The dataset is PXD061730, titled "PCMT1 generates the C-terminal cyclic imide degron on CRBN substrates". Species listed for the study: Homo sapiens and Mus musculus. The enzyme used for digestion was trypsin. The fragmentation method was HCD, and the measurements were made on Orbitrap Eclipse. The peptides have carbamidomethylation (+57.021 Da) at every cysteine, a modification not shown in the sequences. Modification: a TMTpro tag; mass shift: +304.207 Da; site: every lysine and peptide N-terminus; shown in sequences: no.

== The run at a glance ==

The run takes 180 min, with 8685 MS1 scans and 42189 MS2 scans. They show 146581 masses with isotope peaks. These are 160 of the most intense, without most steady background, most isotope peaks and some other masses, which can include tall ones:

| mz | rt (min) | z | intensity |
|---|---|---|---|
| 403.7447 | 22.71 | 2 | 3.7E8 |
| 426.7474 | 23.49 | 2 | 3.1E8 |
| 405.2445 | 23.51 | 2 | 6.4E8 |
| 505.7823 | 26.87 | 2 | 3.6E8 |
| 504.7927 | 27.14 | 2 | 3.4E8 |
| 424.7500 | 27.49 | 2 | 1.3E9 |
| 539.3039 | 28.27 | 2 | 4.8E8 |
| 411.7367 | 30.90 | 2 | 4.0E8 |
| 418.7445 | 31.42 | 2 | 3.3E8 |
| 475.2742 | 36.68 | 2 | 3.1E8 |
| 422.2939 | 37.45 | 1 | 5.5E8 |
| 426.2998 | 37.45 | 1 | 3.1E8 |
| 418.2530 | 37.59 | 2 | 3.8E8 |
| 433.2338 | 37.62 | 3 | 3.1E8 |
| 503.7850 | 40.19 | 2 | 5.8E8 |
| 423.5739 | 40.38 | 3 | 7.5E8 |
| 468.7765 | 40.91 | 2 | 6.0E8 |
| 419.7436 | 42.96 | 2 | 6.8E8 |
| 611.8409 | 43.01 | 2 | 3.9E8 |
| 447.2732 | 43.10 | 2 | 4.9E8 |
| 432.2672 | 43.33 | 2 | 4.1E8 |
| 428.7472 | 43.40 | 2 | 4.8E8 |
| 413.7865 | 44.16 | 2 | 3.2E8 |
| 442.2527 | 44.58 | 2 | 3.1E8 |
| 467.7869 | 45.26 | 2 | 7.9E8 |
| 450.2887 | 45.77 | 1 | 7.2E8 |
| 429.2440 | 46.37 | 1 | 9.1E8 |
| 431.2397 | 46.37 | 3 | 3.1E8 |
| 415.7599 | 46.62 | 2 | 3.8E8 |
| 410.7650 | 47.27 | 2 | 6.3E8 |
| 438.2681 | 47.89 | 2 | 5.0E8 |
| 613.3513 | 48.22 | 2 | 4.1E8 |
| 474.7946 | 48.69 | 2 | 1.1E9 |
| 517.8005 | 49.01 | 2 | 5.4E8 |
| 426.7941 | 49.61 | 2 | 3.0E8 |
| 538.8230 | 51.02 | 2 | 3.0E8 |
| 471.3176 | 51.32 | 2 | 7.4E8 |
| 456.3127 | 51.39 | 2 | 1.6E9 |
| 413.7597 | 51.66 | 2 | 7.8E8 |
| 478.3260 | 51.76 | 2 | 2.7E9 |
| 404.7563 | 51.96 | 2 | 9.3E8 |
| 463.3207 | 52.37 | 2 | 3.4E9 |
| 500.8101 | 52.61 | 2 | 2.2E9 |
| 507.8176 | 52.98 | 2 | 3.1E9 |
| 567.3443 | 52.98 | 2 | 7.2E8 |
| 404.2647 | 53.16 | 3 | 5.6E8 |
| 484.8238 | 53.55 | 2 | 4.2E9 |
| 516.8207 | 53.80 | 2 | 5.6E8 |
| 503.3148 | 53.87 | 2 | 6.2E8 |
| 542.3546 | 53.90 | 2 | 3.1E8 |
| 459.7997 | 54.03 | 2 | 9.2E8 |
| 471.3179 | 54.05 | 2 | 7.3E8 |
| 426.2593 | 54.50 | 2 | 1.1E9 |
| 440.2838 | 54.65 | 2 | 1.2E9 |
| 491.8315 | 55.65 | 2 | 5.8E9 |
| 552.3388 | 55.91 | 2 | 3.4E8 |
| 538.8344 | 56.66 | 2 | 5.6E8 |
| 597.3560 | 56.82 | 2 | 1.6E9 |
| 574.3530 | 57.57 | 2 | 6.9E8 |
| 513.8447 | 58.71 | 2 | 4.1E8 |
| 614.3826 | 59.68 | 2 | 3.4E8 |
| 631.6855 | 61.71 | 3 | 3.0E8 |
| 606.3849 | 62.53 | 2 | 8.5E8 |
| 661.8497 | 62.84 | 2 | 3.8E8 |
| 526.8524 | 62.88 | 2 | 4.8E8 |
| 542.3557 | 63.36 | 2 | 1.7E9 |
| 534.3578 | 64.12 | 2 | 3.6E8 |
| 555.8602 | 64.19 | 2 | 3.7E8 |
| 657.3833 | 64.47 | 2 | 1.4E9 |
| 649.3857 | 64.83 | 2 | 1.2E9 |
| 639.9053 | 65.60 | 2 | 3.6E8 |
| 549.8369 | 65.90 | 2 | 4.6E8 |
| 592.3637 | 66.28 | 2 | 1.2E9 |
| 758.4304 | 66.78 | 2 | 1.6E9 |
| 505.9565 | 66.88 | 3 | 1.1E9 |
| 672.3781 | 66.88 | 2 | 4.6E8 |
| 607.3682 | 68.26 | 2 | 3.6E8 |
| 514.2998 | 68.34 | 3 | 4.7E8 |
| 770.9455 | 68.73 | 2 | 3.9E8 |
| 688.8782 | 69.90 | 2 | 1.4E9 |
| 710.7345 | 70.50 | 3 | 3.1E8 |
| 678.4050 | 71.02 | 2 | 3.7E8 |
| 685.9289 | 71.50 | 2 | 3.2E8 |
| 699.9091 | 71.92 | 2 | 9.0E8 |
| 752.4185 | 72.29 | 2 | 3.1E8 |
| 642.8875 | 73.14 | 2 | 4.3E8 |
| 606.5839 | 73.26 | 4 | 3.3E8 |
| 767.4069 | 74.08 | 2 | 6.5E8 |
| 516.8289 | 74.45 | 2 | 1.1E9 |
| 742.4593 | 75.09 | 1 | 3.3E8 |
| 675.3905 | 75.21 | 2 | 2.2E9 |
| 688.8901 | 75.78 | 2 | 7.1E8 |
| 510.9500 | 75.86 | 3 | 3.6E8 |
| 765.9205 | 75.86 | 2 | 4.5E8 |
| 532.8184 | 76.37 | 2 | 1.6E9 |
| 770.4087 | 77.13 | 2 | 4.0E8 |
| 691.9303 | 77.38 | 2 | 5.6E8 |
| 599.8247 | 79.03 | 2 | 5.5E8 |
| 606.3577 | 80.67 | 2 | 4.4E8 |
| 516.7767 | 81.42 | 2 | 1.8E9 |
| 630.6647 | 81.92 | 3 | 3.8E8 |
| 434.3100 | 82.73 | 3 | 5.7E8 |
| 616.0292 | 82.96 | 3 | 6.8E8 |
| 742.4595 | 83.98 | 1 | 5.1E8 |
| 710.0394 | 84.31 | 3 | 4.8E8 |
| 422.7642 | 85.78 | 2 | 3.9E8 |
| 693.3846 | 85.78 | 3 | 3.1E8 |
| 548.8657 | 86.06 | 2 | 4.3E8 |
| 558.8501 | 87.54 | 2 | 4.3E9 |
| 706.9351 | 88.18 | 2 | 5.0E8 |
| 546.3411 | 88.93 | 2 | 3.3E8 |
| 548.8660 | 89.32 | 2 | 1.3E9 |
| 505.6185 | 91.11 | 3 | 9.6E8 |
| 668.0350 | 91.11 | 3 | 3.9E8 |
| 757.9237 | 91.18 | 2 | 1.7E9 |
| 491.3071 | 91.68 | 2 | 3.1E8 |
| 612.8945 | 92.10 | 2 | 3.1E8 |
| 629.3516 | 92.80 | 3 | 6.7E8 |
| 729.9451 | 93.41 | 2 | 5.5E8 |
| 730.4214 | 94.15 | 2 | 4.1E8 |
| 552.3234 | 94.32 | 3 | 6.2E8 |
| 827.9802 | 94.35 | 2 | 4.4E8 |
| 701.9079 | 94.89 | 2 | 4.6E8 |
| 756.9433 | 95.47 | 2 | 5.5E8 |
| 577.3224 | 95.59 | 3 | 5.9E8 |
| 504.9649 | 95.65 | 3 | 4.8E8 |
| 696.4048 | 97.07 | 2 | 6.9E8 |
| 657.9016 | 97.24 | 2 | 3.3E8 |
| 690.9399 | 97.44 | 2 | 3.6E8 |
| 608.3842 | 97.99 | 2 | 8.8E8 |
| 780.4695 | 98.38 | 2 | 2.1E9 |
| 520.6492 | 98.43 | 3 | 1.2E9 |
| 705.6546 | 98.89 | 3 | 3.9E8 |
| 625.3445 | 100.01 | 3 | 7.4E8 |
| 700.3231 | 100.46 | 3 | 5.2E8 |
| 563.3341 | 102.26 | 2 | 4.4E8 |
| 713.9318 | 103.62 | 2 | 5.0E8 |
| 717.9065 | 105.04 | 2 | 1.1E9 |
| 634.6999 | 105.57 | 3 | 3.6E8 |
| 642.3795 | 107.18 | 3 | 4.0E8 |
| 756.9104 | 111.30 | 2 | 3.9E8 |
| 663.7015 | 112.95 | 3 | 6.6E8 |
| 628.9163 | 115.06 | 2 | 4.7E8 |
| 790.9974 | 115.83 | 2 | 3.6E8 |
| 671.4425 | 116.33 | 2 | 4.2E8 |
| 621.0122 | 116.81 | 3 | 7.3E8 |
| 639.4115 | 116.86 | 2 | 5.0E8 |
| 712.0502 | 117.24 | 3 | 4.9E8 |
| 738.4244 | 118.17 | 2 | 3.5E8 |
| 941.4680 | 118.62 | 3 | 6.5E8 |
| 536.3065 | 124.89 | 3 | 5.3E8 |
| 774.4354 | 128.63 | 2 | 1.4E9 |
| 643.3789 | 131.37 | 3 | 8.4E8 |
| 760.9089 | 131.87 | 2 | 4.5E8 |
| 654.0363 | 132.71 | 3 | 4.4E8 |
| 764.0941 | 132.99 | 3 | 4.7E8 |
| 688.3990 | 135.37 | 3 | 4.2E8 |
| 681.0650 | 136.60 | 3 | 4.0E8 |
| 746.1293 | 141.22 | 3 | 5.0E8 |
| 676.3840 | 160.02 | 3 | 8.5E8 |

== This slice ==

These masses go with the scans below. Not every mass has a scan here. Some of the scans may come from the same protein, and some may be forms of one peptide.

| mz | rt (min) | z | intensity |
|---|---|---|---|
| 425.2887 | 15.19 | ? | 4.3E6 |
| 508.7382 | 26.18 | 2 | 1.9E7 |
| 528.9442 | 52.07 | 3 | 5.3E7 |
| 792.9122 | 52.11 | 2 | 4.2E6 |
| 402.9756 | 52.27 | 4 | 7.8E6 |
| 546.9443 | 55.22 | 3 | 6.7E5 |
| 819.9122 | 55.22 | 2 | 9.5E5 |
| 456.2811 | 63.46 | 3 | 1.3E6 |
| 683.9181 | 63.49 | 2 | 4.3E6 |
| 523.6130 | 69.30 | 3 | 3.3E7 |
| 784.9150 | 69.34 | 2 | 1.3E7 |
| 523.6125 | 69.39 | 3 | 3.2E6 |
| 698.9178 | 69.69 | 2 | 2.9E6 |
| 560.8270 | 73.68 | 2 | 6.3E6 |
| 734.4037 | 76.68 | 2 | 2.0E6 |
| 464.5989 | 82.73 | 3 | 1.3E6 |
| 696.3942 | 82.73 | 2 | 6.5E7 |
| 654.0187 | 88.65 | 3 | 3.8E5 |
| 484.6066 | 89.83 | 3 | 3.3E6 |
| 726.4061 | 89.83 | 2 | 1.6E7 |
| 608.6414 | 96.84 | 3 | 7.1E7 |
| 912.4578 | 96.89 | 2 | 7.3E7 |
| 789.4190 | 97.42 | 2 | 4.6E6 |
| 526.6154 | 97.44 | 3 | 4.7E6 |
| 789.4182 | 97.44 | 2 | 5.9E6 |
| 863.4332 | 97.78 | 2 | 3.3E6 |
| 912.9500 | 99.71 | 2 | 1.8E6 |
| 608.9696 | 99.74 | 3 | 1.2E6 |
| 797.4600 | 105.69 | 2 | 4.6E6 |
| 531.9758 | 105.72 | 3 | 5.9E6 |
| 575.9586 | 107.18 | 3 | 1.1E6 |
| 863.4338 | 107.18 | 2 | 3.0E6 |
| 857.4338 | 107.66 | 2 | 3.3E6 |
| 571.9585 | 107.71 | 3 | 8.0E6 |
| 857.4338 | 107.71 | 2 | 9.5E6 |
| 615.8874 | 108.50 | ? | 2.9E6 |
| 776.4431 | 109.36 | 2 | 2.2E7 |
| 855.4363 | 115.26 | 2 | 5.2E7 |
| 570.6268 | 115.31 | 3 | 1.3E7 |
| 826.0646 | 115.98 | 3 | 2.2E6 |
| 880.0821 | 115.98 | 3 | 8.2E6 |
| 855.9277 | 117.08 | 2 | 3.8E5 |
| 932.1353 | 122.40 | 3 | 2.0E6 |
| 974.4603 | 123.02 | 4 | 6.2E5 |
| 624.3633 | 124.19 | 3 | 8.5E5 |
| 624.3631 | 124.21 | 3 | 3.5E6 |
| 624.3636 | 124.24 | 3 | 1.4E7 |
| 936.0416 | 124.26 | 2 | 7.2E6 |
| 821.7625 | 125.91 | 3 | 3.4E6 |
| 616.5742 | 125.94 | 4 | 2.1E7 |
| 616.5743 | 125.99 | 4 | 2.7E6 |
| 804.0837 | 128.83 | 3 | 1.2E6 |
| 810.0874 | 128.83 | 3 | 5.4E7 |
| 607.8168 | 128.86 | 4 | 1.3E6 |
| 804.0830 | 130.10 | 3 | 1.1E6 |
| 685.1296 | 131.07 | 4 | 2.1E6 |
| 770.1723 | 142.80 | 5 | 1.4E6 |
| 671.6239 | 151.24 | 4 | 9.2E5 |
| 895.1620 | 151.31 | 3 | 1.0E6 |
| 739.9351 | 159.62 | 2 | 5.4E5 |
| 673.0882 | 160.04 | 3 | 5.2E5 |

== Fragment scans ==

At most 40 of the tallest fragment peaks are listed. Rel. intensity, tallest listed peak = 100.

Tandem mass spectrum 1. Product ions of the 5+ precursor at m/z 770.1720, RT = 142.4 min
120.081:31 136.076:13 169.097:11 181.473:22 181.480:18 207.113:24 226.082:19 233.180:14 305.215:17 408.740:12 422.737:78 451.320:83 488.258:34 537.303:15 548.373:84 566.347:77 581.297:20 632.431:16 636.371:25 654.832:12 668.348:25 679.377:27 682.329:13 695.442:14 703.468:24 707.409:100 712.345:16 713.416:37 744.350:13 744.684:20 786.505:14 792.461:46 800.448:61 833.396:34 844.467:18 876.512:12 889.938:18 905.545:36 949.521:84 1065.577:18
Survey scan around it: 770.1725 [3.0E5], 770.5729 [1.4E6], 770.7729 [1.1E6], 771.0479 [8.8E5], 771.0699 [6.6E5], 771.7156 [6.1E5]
Matches:
1) MTVAHMWFDNQIHEADTTENQSGVSFDK, 99%
Protein: Sodium/potassium-transporting ATPase subunit alpha-1 (Atp1a1, Q8VDN2)
Peaks accounted for:
707.41	b4
451.32	y1
422.74	b5^2
566.35	y2
800.45	y4
713.42	y3
488.26	b6^2
833.40	b11^2
120.08	immonium F
636.37	b3
744.68	b16^3 isotope
581.30	b7^2
889.94	b12^2
844.47	b5
305.22	intact tag
712.35	b9^2
537.30	b2
744.35	b16^3
682.33	b14^3
654.83	b8^2

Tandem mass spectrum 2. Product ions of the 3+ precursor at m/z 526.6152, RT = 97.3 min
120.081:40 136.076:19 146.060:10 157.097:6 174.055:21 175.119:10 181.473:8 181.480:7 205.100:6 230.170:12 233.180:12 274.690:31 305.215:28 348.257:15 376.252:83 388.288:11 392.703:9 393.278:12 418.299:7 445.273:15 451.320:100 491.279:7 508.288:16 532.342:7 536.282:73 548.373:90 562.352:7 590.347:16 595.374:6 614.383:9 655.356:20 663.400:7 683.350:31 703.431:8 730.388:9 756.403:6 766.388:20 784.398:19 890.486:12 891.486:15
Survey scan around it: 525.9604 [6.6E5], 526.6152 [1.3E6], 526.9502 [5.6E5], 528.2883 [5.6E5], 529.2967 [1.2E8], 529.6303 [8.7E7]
Matches:
1) ACFTMDPK, 99%
Protein: Valine--tRNA ligase (Vars1, Q9Z1Q9)
Peaks accounted for:
451.32	y1
548.37	y2
376.25	b1
536.28	b2
120.08	immonium F
683.35	b3
274.69	y2^2
305.22	intact tag
655.36	a3
766.39	b4-H2O
784.40	b4
508.29	a2
348.26	a1
663.40	y3
756.40	a4

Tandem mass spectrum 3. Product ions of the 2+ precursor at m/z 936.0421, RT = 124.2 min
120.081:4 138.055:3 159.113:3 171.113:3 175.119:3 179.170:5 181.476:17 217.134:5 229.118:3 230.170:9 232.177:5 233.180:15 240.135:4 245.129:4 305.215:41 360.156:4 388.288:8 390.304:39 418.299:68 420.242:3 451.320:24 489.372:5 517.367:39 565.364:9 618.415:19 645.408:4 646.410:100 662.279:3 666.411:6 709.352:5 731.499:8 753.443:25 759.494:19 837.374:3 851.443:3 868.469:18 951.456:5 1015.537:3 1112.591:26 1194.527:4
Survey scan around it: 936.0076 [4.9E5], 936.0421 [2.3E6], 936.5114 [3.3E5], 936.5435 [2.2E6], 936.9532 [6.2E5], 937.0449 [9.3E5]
Matches:
1) IVEIPFN[Deamidated]STNK, 99%
Protein: Sodium/potassium-transporting ATPase subunit alpha-1 (Atp1a1, Q8VDN2)
Peaks accounted for:
646.41	b3
418.30	b1
305.22	intact tag
390.30	a1
517.37	b2
1112.59	y7
753.44	y4
451.32	y1
759.49	b4
618.42	a3
868.47	y5
565.36	y2
731.50	a4
666.41	y3
217.13	int PF-CO
489.37	a2
360.16	int PFN[Deamidated]
120.08	immonium F
245.13	int PF
1015.54	y6
662.28	int PFN[Deamidated]STN
229.12	int VE
851.44	y5-NH3

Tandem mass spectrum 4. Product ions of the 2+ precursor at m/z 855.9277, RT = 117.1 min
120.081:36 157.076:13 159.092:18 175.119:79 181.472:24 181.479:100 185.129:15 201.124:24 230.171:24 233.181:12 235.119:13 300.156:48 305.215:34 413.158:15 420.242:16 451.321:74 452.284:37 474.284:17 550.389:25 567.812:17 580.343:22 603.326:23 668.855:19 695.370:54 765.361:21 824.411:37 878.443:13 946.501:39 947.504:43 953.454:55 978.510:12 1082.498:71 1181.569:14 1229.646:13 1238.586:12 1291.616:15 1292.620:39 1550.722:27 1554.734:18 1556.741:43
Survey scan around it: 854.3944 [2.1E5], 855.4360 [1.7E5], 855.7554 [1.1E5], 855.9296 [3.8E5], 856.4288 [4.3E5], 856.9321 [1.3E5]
Matches:
1) N[Deamidated]TEDLTEEWLR, 99%
Protein: Glia maturation factor beta (Gmfb, Q9CQI3)
Peaks accounted for:
175.12	y1
947.50	y7 isotope
946.50	y7
305.22	intact tag
603.33	y4
765.36	b4
159.09	immonium W
474.28	y3
420.24	b1
1291.62	y10
878.44	b5

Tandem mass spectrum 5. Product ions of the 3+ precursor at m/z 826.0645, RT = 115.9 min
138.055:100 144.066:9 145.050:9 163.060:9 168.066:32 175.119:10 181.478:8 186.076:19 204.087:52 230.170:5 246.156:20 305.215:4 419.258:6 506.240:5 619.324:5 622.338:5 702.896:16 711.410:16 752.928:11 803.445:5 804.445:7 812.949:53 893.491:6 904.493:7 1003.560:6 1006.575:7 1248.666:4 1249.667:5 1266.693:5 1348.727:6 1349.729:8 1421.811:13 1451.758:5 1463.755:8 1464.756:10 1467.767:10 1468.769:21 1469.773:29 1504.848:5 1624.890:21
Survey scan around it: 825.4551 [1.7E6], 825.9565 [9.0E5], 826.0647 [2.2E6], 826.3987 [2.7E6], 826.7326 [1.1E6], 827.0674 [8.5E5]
Matches:
1) N[Glycan:HexNAc2Hex4]VTALLMEAR, 90%
Protein: Glutamate receptor ionotropic, NMDA 1 (Grin1, P35438)
Peaks accounted for:
138.06	ox HexNAc fragment
812.95	Y1^2
204.09	ox HexNAc
168.07	ox HexNAc-2H2O
1624.89	Y1
246.16	y2
186.08	ox HexNAc-H2O
711.41	Y0^2
1421.81	Y0
175.12	y1
144.07	ox HexNAc fragment
904.49	y8
1003.56	y9
419.26	b1
803.45	y7
506.24	y4
619.32	y5
305.22	intact tag

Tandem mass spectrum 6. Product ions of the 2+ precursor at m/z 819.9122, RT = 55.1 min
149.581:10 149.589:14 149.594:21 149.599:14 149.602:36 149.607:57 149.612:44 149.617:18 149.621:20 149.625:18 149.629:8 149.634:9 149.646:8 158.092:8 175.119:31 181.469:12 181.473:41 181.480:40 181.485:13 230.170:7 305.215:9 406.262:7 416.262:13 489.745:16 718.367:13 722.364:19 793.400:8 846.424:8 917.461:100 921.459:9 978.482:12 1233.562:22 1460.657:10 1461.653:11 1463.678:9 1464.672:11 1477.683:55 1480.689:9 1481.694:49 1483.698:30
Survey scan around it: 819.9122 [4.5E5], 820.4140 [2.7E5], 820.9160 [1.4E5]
Matches:
1) TSGGDAQGMNAAVR, 99%
Protein: ATP-dependent 6-phosphofructokinase, muscle type (Pfkm, P47857) (or a close relative)
Peaks accounted for:
917.46	y9
175.12	y1
1233.56	y13
722.36	b5
416.26	y4
718.37	y7
978.48	b8
305.22	intact tag
921.46	b7
158.09	y1-NH3
846.42	y8
793.40	b6
406.26	b1

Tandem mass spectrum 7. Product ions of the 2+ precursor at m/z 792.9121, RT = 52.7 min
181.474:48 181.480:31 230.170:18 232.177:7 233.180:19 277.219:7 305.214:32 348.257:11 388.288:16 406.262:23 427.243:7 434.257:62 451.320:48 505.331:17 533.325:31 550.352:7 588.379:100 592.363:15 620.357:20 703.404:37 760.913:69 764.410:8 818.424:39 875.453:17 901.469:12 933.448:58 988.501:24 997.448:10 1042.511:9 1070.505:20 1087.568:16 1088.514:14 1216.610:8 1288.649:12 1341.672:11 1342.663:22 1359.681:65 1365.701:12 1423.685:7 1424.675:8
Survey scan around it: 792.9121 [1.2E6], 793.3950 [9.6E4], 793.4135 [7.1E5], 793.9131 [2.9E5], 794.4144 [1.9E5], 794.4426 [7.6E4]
Matches:
1) EVSM[Oxidation]DDHK, 99%
Protein: Sodium/potassium-transporting ATPase subunit alpha-1 (Atp1a1, Q8VDN2)
Peaks accounted for:
588.38	y2
760.91	parent-CH4SO^2
434.26	b1
933.45	b6-CH4SO
451.32	y1
818.42	b5-CH4SO
703.40	y3
305.21	intact tag
533.33	b2
988.50	y6-CH4SO
406.26	a1
620.36	b3
1070.51	b7-CH4SO
505.33	a2
1087.57	y7-CH4SO
592.36	a3
901.47	y5-CH4SO
997.45	b6

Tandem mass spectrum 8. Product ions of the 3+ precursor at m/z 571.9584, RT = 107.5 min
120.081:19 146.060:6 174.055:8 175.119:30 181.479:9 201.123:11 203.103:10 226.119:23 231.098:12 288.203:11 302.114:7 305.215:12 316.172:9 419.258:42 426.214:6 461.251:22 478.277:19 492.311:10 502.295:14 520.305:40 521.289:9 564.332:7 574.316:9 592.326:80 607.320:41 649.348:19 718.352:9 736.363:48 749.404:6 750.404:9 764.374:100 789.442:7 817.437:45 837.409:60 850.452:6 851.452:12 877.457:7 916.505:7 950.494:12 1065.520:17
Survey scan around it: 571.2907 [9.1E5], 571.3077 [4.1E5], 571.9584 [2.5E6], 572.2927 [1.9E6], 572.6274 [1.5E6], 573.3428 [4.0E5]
Matches:
1) NTEDLTEEW[Trp->Kynurenin]LR, 90%
Protein: Glia maturation factor beta (Gmfb, Q9CQI3)
Peaks accounted for:
764.37	b4
837.41	y6
736.36	y5
419.26	b1
607.32	y4
520.31	b2
175.12	y1
461.25	y3-NH3
649.35	b3
478.28	y3
1065.52	y8
502.30	b2-H2O
305.22	intact tag
950.49	y7
231.10	int TE
288.20	y2
203.10	int TE-CO
492.31	a2
718.35	y5-H2O
877.46	b5

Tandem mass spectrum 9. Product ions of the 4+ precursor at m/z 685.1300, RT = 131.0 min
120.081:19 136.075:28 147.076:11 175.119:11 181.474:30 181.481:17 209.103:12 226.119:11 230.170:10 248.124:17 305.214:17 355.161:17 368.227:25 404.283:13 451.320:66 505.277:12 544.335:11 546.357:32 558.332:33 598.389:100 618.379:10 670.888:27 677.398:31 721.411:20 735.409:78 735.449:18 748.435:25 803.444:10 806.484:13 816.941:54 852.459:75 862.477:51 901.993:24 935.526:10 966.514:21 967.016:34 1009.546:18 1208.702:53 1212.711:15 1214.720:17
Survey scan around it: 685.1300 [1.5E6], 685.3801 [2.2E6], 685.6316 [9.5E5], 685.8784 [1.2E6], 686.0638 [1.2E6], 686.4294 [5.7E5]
Matches:
1) VVDRPMLPQEYAVEAHFK, 99%
Protein: ArfGAP with dual PH domains 1 (Adap1, E9PY16)
Peaks accounted for:
598.39	y2
735.41	b10^2
852.46	b12^2
451.32	y1
816.94	b11^2
967.02	b14^2 isotope
558.33	b7^2
136.08	immonium Y
670.89	b9^2
368.23	y3^2
901.99	b13^2
966.51	b14^2
120.08	immonium F
735.45	y3
305.21	intact tag
355.16	int PQE
1212.71	b8
806.48	y4
404.28	b1
209.10	int AH
226.12	int PQ
618.38	b3
935.53	y5

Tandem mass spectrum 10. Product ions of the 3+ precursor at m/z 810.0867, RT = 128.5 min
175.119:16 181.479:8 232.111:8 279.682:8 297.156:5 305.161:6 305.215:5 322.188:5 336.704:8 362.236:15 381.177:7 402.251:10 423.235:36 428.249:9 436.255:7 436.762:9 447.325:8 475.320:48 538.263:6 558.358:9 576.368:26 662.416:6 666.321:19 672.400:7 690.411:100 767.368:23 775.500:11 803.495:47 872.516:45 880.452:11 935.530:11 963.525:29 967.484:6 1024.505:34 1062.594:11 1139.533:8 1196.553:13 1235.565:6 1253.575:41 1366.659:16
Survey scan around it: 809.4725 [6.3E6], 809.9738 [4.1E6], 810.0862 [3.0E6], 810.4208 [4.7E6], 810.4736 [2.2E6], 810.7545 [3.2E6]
Matches:
1) GITNLCVIGGDGSLTGADTFR, 99%
Protein: ATP-dependent 6-phosphofructokinase, muscle type (Pfkm, P47857)
Peaks accounted for:
690.41	b4
475.32	b2
803.50	b5
1253.58	y13
423.24	y3
1024.51	y10
963.53	b6
576.37	b3
767.37	y7
666.32	y6
175.12	y1
1366.66	y14
362.24	b1
1196.55	y12
880.45	y8
1062.59	b7
935.53	a6
775.50	a5
558.36	b3-H2O
1139.53	y11
447.33	a2
672.40	b4-H2O
1235.57	y13-H2O
538.26	y4
967.48	y9
662.42	a4
305.16	y2-NH3
305.22	intact tag
322.19	y2

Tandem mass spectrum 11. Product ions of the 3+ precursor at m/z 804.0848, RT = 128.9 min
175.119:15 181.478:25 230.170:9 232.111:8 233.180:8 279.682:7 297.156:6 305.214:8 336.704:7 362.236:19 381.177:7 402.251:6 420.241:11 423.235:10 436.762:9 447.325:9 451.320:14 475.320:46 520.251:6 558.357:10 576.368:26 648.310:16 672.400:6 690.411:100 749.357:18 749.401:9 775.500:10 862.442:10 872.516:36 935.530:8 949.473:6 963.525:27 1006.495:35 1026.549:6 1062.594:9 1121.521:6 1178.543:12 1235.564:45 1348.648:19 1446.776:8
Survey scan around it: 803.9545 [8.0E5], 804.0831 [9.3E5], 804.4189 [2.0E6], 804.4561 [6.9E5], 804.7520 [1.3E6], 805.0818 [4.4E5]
Relative to scan 10, this peptide measures about 18.01 Da lighter. Shared peaks include that scan's b1, b2, b3, b4, b6, b7, y1 and y3. Shifted by that mass: scan 10's y4 to 520.25, y6 to 648.31, y7 to 749.36, y8 to 862.44, y9 to 949.47.
Matches:
1) GITNLCVIGGDGSLTGAD[Dehydrated]TFR, 85%
Protein: ATP-dependent 6-phosphofructokinase, muscle type (Pfkm, P47857)
Peaks accounted for:
690.41	b4
475.32	b2
1235.56	y13
1006.50	y10
963.53	b6
576.37	b3
362.24	b1
1348.65	y14
749.36	y7
648.31	y6
175.12	y1
1178.54	y12
423.24	y3
558.36	b3-H2O
862.44	y8
1062.59	b7
447.33	a2
305.21	intact tag
935.53	a6
520.25	y4
1121.52	y11
949.47	y9
672.40	b4-H2O

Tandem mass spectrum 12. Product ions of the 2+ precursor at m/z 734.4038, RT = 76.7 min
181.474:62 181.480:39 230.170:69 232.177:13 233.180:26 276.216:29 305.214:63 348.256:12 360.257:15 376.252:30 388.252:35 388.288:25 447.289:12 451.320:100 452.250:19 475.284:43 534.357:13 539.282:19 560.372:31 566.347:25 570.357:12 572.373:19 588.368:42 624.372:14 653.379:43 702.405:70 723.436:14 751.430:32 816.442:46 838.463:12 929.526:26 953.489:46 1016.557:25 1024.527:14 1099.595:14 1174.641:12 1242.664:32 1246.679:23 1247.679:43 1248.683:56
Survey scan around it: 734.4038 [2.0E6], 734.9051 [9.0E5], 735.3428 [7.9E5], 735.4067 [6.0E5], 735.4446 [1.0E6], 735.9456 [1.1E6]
Matches:
1) M[Oxidation]SIYSDK, 99%
Protein: Glutamate receptor ionotropic, NMDA 1 (Grin1, P35438)
Peaks accounted for:
451.32	y1
702.41	parent-CH4SO^2
305.21	intact tag
953.49	b6-CH4SO
816.44	y4
653.38	y3
475.28	b2-CH4SO
588.37	b3-CH4SO
751.43	b4-CH4SO
929.53	y5
566.35	y2
1016.56	y6
539.28	b2
452.25	b1
624.37	a3
838.46	b5-CH4SO

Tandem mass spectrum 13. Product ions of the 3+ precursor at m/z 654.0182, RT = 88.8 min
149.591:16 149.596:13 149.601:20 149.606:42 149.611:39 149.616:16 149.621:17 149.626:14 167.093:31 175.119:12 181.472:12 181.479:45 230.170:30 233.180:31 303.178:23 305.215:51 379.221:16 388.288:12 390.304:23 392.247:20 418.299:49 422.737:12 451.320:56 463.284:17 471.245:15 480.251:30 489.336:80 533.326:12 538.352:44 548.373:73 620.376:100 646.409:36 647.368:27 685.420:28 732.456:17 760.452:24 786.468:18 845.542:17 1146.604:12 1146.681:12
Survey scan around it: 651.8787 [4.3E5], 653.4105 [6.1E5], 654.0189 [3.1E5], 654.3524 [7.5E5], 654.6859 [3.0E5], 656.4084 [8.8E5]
Matches:
1) IAMHSDSQTFSK, 99%
Protein: Calpain-7 (Capn7, Q9R1S8)
Peaks accounted for:
620.38	b3
489.34	b2
451.32	y1
305.22	intact tag
418.30	b1
538.35	y2
480.25	b6^2
685.42	y3
390.30	a1
786.47	y4
379.22	b4^2
471.25	b6-H2O^2
422.74	b5^2

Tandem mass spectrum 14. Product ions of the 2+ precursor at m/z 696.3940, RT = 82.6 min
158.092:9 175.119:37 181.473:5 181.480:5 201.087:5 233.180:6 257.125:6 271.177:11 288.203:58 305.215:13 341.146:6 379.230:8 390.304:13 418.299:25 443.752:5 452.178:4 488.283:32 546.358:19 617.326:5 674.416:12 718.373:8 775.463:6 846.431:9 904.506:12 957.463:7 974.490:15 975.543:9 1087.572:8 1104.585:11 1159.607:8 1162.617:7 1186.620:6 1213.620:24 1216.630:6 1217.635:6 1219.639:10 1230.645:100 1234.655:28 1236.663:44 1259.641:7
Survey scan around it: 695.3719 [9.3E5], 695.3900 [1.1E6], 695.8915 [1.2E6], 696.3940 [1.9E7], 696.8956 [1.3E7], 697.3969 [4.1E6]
Matches:
1) LQQTEAELR, 99%
Protein: Valine--tRNA ligase (Vars1, Q9Z1Q9)
Peaks accounted for:
288.20	y2
175.12	y1
488.28	y4
418.30	b1
546.36	b2
974.49	y8
390.30	a1
305.22	intact tag
904.51	b5
674.42	b3
271.18	y2-NH3
1104.59	b7
158.09	y1-NH3
975.54	b6
846.43	y7
718.37	y6
957.46	y8-NH3
257.13	int QQ
775.46	b4
617.33	y5
201.09	int EA

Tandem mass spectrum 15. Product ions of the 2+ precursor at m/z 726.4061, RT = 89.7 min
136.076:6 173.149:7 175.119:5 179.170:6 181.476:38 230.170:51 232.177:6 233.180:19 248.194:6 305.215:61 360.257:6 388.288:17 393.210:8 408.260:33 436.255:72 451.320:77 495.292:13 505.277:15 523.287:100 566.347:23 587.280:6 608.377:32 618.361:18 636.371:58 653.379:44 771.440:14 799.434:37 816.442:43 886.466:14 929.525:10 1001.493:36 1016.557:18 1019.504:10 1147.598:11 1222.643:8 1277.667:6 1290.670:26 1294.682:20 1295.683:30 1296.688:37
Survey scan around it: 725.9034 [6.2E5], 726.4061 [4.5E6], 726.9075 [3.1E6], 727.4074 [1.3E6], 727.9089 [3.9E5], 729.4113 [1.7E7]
Against scan 12, this peptide measures about 16.00 Da lighter. Shared peaks include scan 12's y1, y2, y3, y4, y5 and y6. Moved by the same mass: scan 12's b1 to 436.26, b2 to 523.29.
Matches:
1) MSIYSDK, 99%
Protein: Glutamate receptor ionotropic, NMDA 1 (Grin1, P35438)
Peaks accounted for:
523.29	b2
451.32	y1
436.26	b1
305.22	intact tag
636.37	b3
653.38	y3
816.44	y4
799.43	b4
1001.49	b6
408.26	a1
608.38	a3
566.35	y2
1016.56	y6
618.36	b3-H2O
505.28	b2-H2O
886.47	b5
771.44	a4
495.29	a2
929.53	y5
136.08	immonium Y

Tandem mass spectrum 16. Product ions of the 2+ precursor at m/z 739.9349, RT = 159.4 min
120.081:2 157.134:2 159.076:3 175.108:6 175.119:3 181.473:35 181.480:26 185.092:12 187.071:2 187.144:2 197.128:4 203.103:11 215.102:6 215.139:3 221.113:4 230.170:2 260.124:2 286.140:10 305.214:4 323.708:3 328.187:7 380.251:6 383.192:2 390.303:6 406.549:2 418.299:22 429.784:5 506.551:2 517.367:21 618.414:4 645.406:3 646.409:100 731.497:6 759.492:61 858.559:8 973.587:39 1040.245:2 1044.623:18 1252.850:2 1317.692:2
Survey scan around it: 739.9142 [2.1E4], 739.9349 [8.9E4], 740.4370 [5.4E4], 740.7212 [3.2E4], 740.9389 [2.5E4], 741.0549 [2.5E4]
Matches:
1) IVEIVDAITTT, 99%
Protein: ATP-dependent 6-phosphofructokinase, muscle type (Pfkm, P47857)
Peaks accounted for:
646.41	b3
759.49	b4
973.59	b6
418.30	b1
517.37	b2
1044.62	b7
203.10	y2-H2O
286.14	int VDA
858.56	b5
328.19	int IVD
390.30	a1
215.10	int VD
731.50	a4
221.11	y2
618.41	a3
197.13	int IT-H2O
305.21	intact tag
159.08	int DA-CO
215.14	int IT
187.07	int DA
187.14	int IT-CO

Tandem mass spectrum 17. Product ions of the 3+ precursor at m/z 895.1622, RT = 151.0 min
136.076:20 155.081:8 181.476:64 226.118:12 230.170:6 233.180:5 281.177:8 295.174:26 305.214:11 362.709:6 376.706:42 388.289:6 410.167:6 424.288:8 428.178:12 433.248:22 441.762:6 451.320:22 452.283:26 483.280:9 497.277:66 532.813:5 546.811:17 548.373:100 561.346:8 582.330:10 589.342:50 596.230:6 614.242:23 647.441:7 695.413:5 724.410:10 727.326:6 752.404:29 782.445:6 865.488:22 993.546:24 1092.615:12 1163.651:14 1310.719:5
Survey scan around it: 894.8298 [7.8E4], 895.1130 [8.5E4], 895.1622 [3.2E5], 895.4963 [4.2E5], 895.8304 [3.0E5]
Matches:
1) FHYLQVAFPGASDADLVPK, 99%
Protein: ArfGAP with dual PH domains 1 (Adap1, E9PY16)
Peaks accounted for:
548.37	y2
497.28	b5^2
589.34	b2
376.71	b3^2
752.40	b3
452.28	b1
295.17	b2^2
993.55	b5
865.49	b4
433.25	b4^2
451.32	y1
136.08	immonium Y
546.81	b6^2
1163.65	b7
428.18	int PGASD
1092.62	b6
226.12	int PGA
305.21	intact tag
582.33	b7^2
724.41	a3
155.08	int PG
561.35	a2
424.29	a1
647.44	y3
1310.72	b8

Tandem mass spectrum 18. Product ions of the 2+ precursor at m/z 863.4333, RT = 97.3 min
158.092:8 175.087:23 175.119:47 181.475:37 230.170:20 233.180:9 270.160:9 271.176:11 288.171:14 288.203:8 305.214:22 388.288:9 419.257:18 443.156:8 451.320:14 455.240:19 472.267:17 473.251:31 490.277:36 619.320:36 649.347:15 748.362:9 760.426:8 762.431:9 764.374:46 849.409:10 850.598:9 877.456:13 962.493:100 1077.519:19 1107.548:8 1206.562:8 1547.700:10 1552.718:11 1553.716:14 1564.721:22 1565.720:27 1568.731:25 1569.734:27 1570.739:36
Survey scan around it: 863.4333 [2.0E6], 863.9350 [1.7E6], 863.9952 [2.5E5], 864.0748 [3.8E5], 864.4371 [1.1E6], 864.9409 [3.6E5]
Compared with scan 8, this peptide measures about 12.00 Da heavier. Recurring here: scan 8's b1, b3, b4, b5, y1 and y2. Moved by the same mass: scan 8's y3 to 490.28, y4 to 619.32, y5 to 748.36, y6 to 849.41, y7 to 962.49.
Matches:
1) NTEDLTEEW[Oxidation]LR, 90%
Protein: Glia maturation factor beta (Gmfb, Q9CQI3)
Peaks accounted for:
962.49	y7
175.12	y1
764.37	b4
619.32	y4
490.28	y3
473.25	y3-NH3
305.21	intact tag
1077.52	y8
419.26	b1
472.27	y3-H2O
649.35	b3
877.46	b5
271.18	y2-NH3
849.41	y6
748.36	y5
1206.56	y9
158.09	y1-NH3
1107.55	b7
288.20	y2

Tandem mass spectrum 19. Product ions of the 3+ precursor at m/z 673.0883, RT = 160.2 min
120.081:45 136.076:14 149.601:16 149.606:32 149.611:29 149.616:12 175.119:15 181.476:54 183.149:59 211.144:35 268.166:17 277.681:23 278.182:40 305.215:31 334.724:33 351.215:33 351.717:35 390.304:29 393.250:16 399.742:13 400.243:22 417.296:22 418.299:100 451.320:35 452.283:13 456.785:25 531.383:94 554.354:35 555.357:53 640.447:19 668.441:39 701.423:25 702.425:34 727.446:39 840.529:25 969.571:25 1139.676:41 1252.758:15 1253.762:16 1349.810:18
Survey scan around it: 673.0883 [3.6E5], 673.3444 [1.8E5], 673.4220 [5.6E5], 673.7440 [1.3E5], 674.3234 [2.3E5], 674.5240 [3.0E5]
Matches:
1) LLHPLGIELPLQTLR, 99%
Protein: Peroxisomal sarcosine oxidase (Pipox, Q9D826)
Peaks accounted for:
418.30	b1
531.38	b2
1139.68	y10
668.44	b3
727.45	y6
334.72	b3^2
305.22	intact tag
390.30	a1
969.57	y8
840.53	y7
640.45	a3
1349.81	y12
268.17	int PLG
1253.76	y11 isotope
175.12	y1
1252.76	y11
452.28	int LPLQ

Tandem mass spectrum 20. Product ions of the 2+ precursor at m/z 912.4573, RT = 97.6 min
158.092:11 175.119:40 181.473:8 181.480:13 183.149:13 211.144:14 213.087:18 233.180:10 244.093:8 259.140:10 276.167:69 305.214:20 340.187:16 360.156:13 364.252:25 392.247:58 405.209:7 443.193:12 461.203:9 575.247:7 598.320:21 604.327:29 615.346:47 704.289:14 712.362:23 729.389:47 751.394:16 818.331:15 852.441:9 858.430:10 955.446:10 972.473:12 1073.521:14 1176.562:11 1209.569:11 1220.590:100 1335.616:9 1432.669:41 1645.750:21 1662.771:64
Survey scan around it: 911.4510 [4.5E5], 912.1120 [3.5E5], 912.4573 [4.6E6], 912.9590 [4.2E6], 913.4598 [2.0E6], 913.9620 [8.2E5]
Matches:
1) SPDFTNENPLETR, 99%
Protein: Sodium/potassium-transporting ATPase subunit alpha-1 (Atp1a1, Q8VDN2)
Peaks accounted for:
1220.59	y10
276.17	y2
392.25	b1
615.35	y5
729.39	y6
1432.67	y12
175.12	y1
604.33	b3
364.25	a1
712.36	y6-NH3
598.32	y5-NH3
305.21	intact tag
213.09	int PD
340.19	int PLE
751.39	b4
1073.52	y9
704.29	int PDFTNE
211.14	int PL
183.15	int PL-CO
360.16	int PDF
972.47	y8
1209.57	b8
158.09	y1-NH3
858.43	y7
955.45	y8-NH3
259.14	y2-NH3
852.44	b5
461.20	int PDFT
1335.62	y11
244.09	int NE
575.25	int PDFTN
405.21	y3

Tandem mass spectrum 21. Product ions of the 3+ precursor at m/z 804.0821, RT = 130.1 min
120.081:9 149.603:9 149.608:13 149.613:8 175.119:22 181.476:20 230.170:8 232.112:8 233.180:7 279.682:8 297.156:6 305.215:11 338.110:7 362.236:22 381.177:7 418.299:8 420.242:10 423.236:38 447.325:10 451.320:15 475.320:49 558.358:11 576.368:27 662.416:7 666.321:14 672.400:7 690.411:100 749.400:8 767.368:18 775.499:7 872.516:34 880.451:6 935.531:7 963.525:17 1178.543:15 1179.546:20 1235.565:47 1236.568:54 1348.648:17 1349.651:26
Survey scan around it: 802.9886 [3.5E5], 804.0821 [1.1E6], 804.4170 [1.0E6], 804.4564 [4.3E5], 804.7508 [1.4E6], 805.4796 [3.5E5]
Matches:
1) GITNLCVIGGDGS[Dehydrated]LTGADTFR, 50%
2) GITNLCVIGGD[Dehydrated]GSLTGADTFR, 40%
The fragments leave the site open.
Protein: ATP-dependent 6-phosphofructokinase, muscle type (Pfkm, P47857)
Peaks accounted for under the best match:
690.41	b4
1236.57	y13 isotope
475.32	b2
1235.57	y13
423.24	y3
576.37	b3
1349.65	y14 isotope
175.12	y1
362.24	b1
1179.55	y12 isotope
767.37	y7
1348.65	y14
963.53	b6
1178.54	y12
666.32	y6
305.22	intact tag
558.36	b3-H2O
447.33	a2
120.08	immonium F
662.42	a4
672.40	b4-H2O
935.53	a6
880.45	y8

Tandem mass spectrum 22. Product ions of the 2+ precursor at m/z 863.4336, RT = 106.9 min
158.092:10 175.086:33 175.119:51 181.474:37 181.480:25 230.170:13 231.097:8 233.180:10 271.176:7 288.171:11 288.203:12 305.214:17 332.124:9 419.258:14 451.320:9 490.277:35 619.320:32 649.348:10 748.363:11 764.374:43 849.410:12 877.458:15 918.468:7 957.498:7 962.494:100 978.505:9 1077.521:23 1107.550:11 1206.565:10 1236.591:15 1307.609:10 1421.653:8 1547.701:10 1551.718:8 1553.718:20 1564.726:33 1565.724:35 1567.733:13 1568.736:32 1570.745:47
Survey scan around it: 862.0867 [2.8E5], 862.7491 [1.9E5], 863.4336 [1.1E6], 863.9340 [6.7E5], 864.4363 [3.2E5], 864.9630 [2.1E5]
Same precursor as scan 18, but 10 min later. The peaks in common include that scan's y2, y3, y4, y5, y6, y7, y8 and y9.
Matches:
1) NTEDLTEEW[Oxidation]LR, 90%
Protein: Glia maturation factor beta (Gmfb, Q9CQI3)
Peaks accounted for:
962.49	y7
175.12	y1
764.37	b4
490.28	y3
619.32	y4
1077.52	y8
305.21	intact tag
877.46	b5
1236.59	b8
419.26	b1
849.41	y6
288.20	y2
1107.55	b7
748.36	y5
158.09	y1-NH3
1307.61	y10
649.35	b3
1206.57	y9
332.12	int EW[Oxidation]
978.51	b6
231.10	int TE
271.18	y2-NH3

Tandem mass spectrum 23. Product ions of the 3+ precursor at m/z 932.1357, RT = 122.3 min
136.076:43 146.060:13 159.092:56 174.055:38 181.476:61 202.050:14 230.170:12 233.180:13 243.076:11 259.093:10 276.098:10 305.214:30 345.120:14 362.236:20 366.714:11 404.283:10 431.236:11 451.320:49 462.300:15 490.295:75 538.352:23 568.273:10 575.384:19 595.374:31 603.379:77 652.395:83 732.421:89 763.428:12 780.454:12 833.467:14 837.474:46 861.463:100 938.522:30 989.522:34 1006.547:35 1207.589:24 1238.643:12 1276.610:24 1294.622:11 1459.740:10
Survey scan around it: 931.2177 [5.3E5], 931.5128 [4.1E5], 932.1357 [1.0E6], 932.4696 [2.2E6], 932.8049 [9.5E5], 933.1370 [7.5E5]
Matches:
1) GQIEEAGW[Dioxidation]SYVGGWTGQGGSK, 90%
Protein: ATP-dependent 6-phosphofructokinase, muscle type (Pfkm, P47857)
Peaks accounted for:
861.46	b5
732.42	b4
652.40	y4
603.38	b3
490.30	b2
159.09	immonium W
451.32	y1
837.47	y6
136.08	immonium Y
989.52	b7
595.37	y3
938.52	y7
305.21	intact tag
1276.61	b9-H2O
1207.59	b8
538.35	y2
362.24	b1
575.38	a3
462.30	a2
833.47	a5
1238.64	y10
780.45	y5
763.43	y5-NH3
1294.62	b9
259.09	int EE
276.10	int GW[Dioxidation]

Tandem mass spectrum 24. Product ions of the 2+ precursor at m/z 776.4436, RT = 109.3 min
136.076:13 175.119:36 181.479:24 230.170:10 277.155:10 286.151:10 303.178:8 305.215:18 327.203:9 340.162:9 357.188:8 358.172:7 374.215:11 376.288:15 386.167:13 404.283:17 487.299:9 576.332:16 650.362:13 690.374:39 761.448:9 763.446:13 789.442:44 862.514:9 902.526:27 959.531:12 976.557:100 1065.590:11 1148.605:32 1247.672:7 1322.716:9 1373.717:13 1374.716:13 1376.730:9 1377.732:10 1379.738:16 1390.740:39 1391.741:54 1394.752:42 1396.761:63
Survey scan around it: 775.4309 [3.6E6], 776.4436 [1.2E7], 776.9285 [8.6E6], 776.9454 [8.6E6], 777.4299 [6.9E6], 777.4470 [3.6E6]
Matches:
1) VGDNVLYLAQR, 99%
Protein: Ferredoxin-2, mitochondrial (Fdx2, Q9CPW2)
Peaks accounted for:
976.56	y8
789.44	b5
690.37	b4
175.12	y1
1148.61	y10
902.53	b6
305.22	intact tag
404.28	b1
576.33	b3
376.29	a1
650.36	y5
136.08	immonium Y
386.17	int GDNV
763.45	y6
959.53	y8-NH3
1065.59	b7
374.22	y3
286.15	y2-NH3
277.16	int LY
862.51	y7
761.45	a5
487.30	y4
327.20	int NVL
303.18	y2
357.19	y3-NH3

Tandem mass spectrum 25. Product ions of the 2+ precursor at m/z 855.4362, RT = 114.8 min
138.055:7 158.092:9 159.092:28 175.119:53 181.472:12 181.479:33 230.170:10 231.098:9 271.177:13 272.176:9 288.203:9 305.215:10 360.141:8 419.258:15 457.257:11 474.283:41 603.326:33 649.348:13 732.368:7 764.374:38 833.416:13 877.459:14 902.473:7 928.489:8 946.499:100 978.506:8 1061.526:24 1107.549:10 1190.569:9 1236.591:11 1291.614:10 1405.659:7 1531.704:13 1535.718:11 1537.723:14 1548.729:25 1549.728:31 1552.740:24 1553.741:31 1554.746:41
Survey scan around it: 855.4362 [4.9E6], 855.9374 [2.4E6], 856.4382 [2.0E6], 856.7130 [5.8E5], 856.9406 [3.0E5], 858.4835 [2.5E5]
Against scan 4, the neutral mass is about 0.98 Da lighter. The peaks in common include that scan's y1, y3, y4, y7 and y10. Shifted by that mass: that scan's b1 to 419.26, b4 to 764.37, b5 to 877.46.
Matches:
1) NTEDLTEEWLR, 99%
Protein: Glia maturation factor beta (Gmfb, Q9CQI3)
Peaks accounted for:
946.50	y7
175.12	y1
474.28	y3
764.37	b4
603.33	y4
159.09	immonium W
1061.53	y8
419.26	b1
877.46	b5
271.18	y2-NH3
833.42	y6
649.35	b3
457.26	y3-NH3
1236.59	b8
1291.61	y10
305.22	intact tag
1107.55	b7
1190.57	y9
231.10	int TE
288.20	y2
158.09	y1-NH3
360.14	int TEE
928.49	y7-H2O
978.51	b6
732.37	y5

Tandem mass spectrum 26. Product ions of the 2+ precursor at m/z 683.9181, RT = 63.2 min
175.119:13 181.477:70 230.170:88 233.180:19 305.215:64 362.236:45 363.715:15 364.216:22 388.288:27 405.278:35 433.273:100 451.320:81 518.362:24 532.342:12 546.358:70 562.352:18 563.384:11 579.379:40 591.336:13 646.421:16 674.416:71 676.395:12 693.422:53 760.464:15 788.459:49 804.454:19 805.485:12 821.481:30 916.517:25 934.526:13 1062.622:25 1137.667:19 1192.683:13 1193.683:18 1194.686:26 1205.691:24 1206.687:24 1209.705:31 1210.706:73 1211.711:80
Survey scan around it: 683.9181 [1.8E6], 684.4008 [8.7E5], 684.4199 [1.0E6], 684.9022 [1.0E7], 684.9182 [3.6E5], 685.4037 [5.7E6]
Matches:
1) GALQNQK, 99%
Protein: Glutamate receptor ionotropic, NMDA 1 (Grin1, P35438)
Peaks accounted for:
433.27	b2
451.32	y1
674.42	b4
546.36	b3
305.22	intact tag
693.42	y3
788.46	b5
362.24	b1
579.38	y2
405.28	a2
821.48	y4
916.52	b6
518.36	a3
804.45	y4-NH3
562.35	y2-NH3
646.42	a4
760.46	a5
676.40	y3-NH3

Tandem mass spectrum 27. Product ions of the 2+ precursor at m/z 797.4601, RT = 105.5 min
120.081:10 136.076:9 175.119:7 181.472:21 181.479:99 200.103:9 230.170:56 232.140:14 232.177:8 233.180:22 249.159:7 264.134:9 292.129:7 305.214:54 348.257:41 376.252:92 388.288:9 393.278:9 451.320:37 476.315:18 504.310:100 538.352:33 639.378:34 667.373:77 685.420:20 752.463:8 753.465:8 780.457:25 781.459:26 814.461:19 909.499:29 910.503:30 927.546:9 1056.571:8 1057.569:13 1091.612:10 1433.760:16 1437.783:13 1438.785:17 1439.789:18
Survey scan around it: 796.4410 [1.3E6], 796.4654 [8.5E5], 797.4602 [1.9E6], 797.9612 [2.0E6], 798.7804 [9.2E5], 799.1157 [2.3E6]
Matches:
1) AQYIEFSK, 99%
Protein: Glutamate receptor ionotropic, NMDA 1 (Grin1, P35438)
Peaks accounted for:
504.31	b2
376.25	b1
667.37	b3
305.21	intact tag
348.26	a1
451.32	y1
639.38	a3
538.35	y2
910.50	b5 isotope
909.50	b5
780.46	b4
685.42	y3
814.46	y4
476.32	a2
120.08	immonium F
927.55	y5
264.13	int QY-CO
136.08	immonium Y
1056.57	b6
752.46	a4
292.13	int QY

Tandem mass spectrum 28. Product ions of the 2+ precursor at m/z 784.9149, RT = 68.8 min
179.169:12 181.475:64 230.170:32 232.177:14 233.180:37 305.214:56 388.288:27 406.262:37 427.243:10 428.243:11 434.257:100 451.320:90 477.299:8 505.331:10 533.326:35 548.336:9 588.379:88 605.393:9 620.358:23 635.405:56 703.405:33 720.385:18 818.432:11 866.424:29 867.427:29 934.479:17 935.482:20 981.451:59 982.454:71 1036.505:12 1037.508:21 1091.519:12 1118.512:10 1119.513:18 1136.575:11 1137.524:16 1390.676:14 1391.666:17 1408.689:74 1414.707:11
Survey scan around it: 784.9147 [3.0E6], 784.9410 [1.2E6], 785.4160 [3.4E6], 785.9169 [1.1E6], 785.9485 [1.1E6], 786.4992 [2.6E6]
Relative to scan 7, this peptide measures about 15.99 Da lighter. The peaks in common include scan 7's b1, b2, b3, y1, y2 and y3. Moved by the same mass: that scan's b6 to 981.45.
Matches:
1) EVSMDDHK, 98%
Protein: Sodium/potassium-transporting ATPase subunit alpha-1 (Atp1a1, Q8VDN2)
Peaks accounted for:
434.26	b1
451.32	y1
588.38	y2
982.45	b6 isotope
981.45	b6
305.21	intact tag
406.26	a1
533.33	b2
703.41	y3
867.43	b5 isotope
866.42	b5
620.36	b3
1036.51	y6
818.43	y4
1118.51	b7
505.33	a2

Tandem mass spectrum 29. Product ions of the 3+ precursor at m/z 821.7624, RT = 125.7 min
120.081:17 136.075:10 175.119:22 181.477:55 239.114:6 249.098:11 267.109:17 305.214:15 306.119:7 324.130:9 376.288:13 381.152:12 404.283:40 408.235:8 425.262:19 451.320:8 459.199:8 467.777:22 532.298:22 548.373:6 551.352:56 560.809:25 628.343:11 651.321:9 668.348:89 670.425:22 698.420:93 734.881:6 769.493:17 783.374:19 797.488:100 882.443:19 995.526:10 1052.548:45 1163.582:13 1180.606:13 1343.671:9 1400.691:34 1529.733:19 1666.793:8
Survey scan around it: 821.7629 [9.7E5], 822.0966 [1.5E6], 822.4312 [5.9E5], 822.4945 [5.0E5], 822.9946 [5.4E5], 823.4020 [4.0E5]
Matches:
1) VFFVHEGYQGLVDGGEHIR, 99%
Protein: ATP-dependent 6-phosphofructokinase, muscle type (Pfkm, P47857)
Peaks accounted for:
797.49	b4
698.42	b3
668.35	y6
551.35	b2
1052.55	y10
404.28	b1
1400.69	y13
560.81	b7^2
532.30	b6^2
670.43	a3
175.12	y1
467.78	b5^2
783.37	y7
425.26	y3
1529.73	y14
882.44	y8
267.11	int HE
120.08	immonium F
769.49	a4
305.21	intact tag
1180.61	y11
1163.58	y11-NH3
376.29	a1
381.15	int GGEH
249.10	int HE-H2O
136.08	immonium Y
995.53	y9
1343.67	y12
651.32	y6-NH3
324.13	int HEG
1666.79	y15
408.24	y3-NH3
306.12	int HEG-H2O
239.11	int HE-CO
734.88	b10^2

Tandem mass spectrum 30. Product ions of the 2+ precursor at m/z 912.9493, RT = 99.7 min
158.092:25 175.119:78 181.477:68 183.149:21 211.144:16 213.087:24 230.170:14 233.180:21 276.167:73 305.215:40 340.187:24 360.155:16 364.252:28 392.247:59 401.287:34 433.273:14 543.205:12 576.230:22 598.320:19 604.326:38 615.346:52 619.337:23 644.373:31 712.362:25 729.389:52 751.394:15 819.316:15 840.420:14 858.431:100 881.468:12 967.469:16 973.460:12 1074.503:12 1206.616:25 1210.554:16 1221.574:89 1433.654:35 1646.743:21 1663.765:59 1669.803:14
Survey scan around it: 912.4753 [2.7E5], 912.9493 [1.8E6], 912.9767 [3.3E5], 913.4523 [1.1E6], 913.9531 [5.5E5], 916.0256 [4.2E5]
Compared with scan 20, this peptide measures about 0.98 Da heavier. Shared peaks include that scan's b1, b3, b4, y1, y2, y5, y6 and y7. Moved by the same mass: that scan's b8 to 1210.55, y8 to 973.46, y9 to 1074.50, y10 to 1221.57, y12 to 1433.65.
Matches:
1) SPDFTN[Deamidated]ENPLETR, 99%
Protein: Sodium/potassium-transporting ATPase subunit alpha-1 (Atp1a1, Q8VDN2)
Peaks accounted for:
858.43	y7
1221.57	y10
175.12	y1
276.17	y2
392.25	b1
615.35	y5
729.39	y6
305.22	intact tag
604.33	b3
1433.65	y12
364.25	a1
158.09	y1-NH3
712.36	y6-NH3
213.09	int PD
340.19	int PLE
576.23	int PDFTN[Deamidated]
183.15	int PL-CO
598.32	y5-NH3
967.47	b6
360.16	int PDF
211.14	int PL
1210.55	b8
751.39	b4
840.42	y7-H2O
1074.50	y9
973.46	y8

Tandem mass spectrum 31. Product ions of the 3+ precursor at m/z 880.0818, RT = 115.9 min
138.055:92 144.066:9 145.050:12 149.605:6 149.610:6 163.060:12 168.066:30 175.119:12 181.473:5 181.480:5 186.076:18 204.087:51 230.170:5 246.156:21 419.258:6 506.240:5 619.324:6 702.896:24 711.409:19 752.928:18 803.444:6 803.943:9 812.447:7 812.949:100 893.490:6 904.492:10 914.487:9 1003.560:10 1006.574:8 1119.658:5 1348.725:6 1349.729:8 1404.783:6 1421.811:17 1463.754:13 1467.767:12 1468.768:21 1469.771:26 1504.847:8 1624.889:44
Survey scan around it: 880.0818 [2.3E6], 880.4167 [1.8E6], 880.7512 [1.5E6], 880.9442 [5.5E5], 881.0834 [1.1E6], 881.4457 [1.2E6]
Matches:
1) N[Glycan:HexNAc2Hex5]VTALLMEAR, 90%
Protein: Glutamate receptor ionotropic, NMDA 1 (Grin1, P35438)
Peaks accounted for:
812.95	Y1^2
138.06	ox HexNAc fragment
204.09	ox HexNAc
1624.89	Y1
168.07	ox HexNAc-2H2O
246.16	y2
711.41	Y0^2
186.08	ox HexNAc-H2O
1421.81	Y0
175.12	y1
1003.56	y9
904.49	y8
914.49	Y2^2
144.07	ox HexNAc fragment
803.44	y7
419.26	b1
619.32	y5
506.24	y4

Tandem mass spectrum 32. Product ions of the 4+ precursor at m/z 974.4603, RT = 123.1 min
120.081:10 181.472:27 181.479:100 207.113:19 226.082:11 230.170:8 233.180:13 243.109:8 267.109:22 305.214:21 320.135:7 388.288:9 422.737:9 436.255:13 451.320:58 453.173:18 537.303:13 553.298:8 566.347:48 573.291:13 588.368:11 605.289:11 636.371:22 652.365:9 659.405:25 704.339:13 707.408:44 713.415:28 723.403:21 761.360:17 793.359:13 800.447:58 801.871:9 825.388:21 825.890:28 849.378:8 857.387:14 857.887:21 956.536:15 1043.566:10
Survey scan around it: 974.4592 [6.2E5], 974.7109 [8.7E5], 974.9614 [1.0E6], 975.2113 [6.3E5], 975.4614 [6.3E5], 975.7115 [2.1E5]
Compared with scan 1, this peptide measures about 47.99 Da heavier. Shared peaks include that scan's b2, b3, b4, b5^2, y1, y2, y3 and y4. Moved by the same mass, divided by the ion's charge: that scan's b7^2 to 605.29, b11^2 to 857.39.
Matches:
1) MTVAHM[Oxidation]W[Dioxidation]FDNQIHEADTTENQSGVSFDK, 90%
Protein: Sodium/potassium-transporting ATPase subunit alpha-1 (Atp1a1, Q8VDN2)
Peaks accounted for:
800.45	y4
451.32	y1
566.35	y2
707.41	b4
713.42	y3
267.11	int HE
636.37	b3
305.21	intact tag
857.89	b11^2 isotope
453.17	int HEAD
956.54	y6
857.39	b11^2
793.36	b10^2
537.30	b2
436.26	b1
605.29	b7^2
120.08	immonium F
1043.57	y7
422.74	b5^2
243.11	int NQ

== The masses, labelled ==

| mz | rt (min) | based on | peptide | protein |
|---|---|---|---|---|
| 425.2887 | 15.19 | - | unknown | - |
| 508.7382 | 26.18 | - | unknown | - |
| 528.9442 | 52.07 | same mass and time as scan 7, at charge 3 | EVSM[Oxidation]DDHK | Atp1a1 |
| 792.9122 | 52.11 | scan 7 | EVSM[Oxidation]DDHK | Atp1a1 |
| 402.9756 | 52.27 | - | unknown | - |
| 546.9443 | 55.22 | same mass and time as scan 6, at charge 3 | TSGGDAQGMNAAVR | Pfkm (or a close relative) |
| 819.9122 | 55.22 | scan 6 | TSGGDAQGMNAAVR | Pfkm (or a close relative) |
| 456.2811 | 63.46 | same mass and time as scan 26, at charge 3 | GALQNQK | Grin1 |
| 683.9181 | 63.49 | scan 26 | GALQNQK | Grin1 |
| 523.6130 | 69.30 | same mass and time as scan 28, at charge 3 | EVSMDDHK | Atp1a1 |
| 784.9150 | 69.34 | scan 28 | EVSMDDHK | Atp1a1 |
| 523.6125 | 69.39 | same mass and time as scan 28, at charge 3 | EVSMDDHK | Atp1a1 |
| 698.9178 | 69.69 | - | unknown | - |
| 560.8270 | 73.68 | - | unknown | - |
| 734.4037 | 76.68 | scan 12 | M[Oxidation]SIYSDK | Grin1 |
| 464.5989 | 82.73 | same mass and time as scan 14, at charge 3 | LQQTEAELR | Vars1 |
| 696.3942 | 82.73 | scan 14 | LQQTEAELR | Vars1 |
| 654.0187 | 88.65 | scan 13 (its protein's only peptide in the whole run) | IAMHSDSQTFSK | Capn7 (rests on one peptide) |
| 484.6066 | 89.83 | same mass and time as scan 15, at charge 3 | MSIYSDK | Grin1 |
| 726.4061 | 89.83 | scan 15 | MSIYSDK | Grin1 |
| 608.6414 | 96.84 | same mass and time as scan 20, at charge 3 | SPDFTNENPLETR | Atp1a1 |
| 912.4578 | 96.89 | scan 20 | SPDFTNENPLETR | Atp1a1 |
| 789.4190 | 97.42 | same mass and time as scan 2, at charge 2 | ACFTMDPK | Vars1 |
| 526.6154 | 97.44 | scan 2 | ACFTMDPK | Vars1 |
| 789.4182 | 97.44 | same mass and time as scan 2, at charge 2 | ACFTMDPK | Vars1 |
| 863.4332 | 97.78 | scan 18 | NTEDLTEEW[Oxidation]LR | Gmfb |
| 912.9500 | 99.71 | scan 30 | SPDFTN[Deamidated]ENPLETR | Atp1a1 |
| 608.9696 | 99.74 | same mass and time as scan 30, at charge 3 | SPDFTN[Deamidated]ENPLETR | Atp1a1 |
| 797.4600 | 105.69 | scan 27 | AQYIEFSK | Grin1 |
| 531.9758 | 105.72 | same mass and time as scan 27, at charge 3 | AQYIEFSK | Grin1 |
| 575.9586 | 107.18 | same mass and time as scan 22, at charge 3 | NTEDLTEEW[Oxidation]LR | Gmfb |
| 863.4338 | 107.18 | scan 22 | NTEDLTEEW[Oxidation]LR | Gmfb |
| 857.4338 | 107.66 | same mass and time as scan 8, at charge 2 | NTEDLTEEW[Trp->Kynurenin]LR | Gmfb |
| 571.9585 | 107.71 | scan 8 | NTEDLTEEW[Trp->Kynurenin]LR | Gmfb |
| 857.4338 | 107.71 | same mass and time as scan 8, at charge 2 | NTEDLTEEW[Trp->Kynurenin]LR | Gmfb |
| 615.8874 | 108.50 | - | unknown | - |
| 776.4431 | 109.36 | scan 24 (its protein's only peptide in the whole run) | VGDNVLYLAQR | Fdx2 (rests on one peptide) |
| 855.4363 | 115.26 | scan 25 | NTEDLTEEWLR | Gmfb |
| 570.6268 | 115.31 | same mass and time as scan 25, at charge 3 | NTEDLTEEWLR | Gmfb |
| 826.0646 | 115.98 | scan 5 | N[Glycan:HexNAc2Hex4]VTALLMEAR | Grin1 |
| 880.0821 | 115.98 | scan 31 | N[Glycan:HexNAc2Hex5]VTALLMEAR | Grin1 |
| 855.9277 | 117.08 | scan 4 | N[Deamidated]TEDLTEEWLR | Gmfb |
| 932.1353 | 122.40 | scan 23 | GQIEEAGW[Dioxidation]SYVGGWTGQGGSK | Pfkm |
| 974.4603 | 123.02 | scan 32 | MTVAHM[Oxidation]W[Dioxidation]FDNQIHEADTTENQSGVSFDK | Atp1a1 |
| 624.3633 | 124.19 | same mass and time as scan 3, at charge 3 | IVEIPFN[Deamidated]STNK | Atp1a1 |
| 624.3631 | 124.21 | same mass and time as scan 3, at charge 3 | IVEIPFN[Deamidated]STNK | Atp1a1 |
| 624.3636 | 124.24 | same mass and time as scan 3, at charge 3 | IVEIPFN[Deamidated]STNK | Atp1a1 |
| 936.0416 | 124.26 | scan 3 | IVEIPFN[Deamidated]STNK | Atp1a1 |
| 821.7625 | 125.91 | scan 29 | VFFVHEGYQGLVDGGEHIR | Pfkm |
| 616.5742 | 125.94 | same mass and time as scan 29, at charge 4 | VFFVHEGYQGLVDGGEHIR | Pfkm |
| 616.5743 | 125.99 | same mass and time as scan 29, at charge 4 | VFFVHEGYQGLVDGGEHIR | Pfkm |
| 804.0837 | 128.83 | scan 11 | GITNLCVIGGDGSLTGAD[Dehydrated]TFR | Pfkm |
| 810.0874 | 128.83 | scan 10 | GITNLCVIGGDGSLTGADTFR | Pfkm |
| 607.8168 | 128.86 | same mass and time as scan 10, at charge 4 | GITNLCVIGGDGSLTGADTFR | Pfkm |
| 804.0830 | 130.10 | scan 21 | GITNLCVIGGDGS[Dehydrated]LTGADTFR (site uncertain) | Pfkm |
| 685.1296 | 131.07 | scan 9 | VVDRPMLPQEYAVEAHFK | Adap1 |
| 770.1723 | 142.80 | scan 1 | MTVAHMWFDNQIHEADTTENQSGVSFDK | Atp1a1 |
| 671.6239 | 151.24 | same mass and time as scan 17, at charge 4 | FHYLQVAFPGASDADLVPK | Adap1 |
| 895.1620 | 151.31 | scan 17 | FHYLQVAFPGASDADLVPK | Adap1 |
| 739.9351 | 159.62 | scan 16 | IVEIVDAITTT | Pfkm |
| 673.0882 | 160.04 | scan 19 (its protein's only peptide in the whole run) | LLHPLGIELPLQTLR | Pipox (rests on one peptide) |

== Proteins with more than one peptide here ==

- Scans 1, 3, 7, 20, 28, 30 and 32: 4 peptides of Sodium/potassium-transporting ATPase subunit alpha-1 (Atp1a1, Q8VDN2). These scans cover residues 38-45, 228-240, 386-413 and 477-487 of its 1023 residues.
- Scans 2 and 14: 2 peptides of Valine--tRNA ligase (Vars1, Q9Z1Q9). These scans cover residues 442-449 and 1242-1250 of its 1263 residues.
- Scans 5, 12, 15, 26, 27 and 31: 4 peptides of Glutamate receptor ionotropic, NMDA 1 (Grin1, P35438). These scans cover residues 125-131, 203-212, 524-531 and 907-913 of its 938 residues.
- Scans 6, 10, 11, 16, 21, 23 and 29: 5 peptides of ATP-dependent 6-phosphofructokinase, muscle type (Pfkm, P47857). These scans cover residues 22-35, 48-66, 109-129, 185-195 and 446-466 of its 780 residues. 1 of the peptides could also come from a close relative.
- Scans 9 and 17: 2 peptides of ArfGAP with dual PH domains 1 (Adap1, E9PY16). These scans cover residues 230-248 and 354-371 of its 374 residues.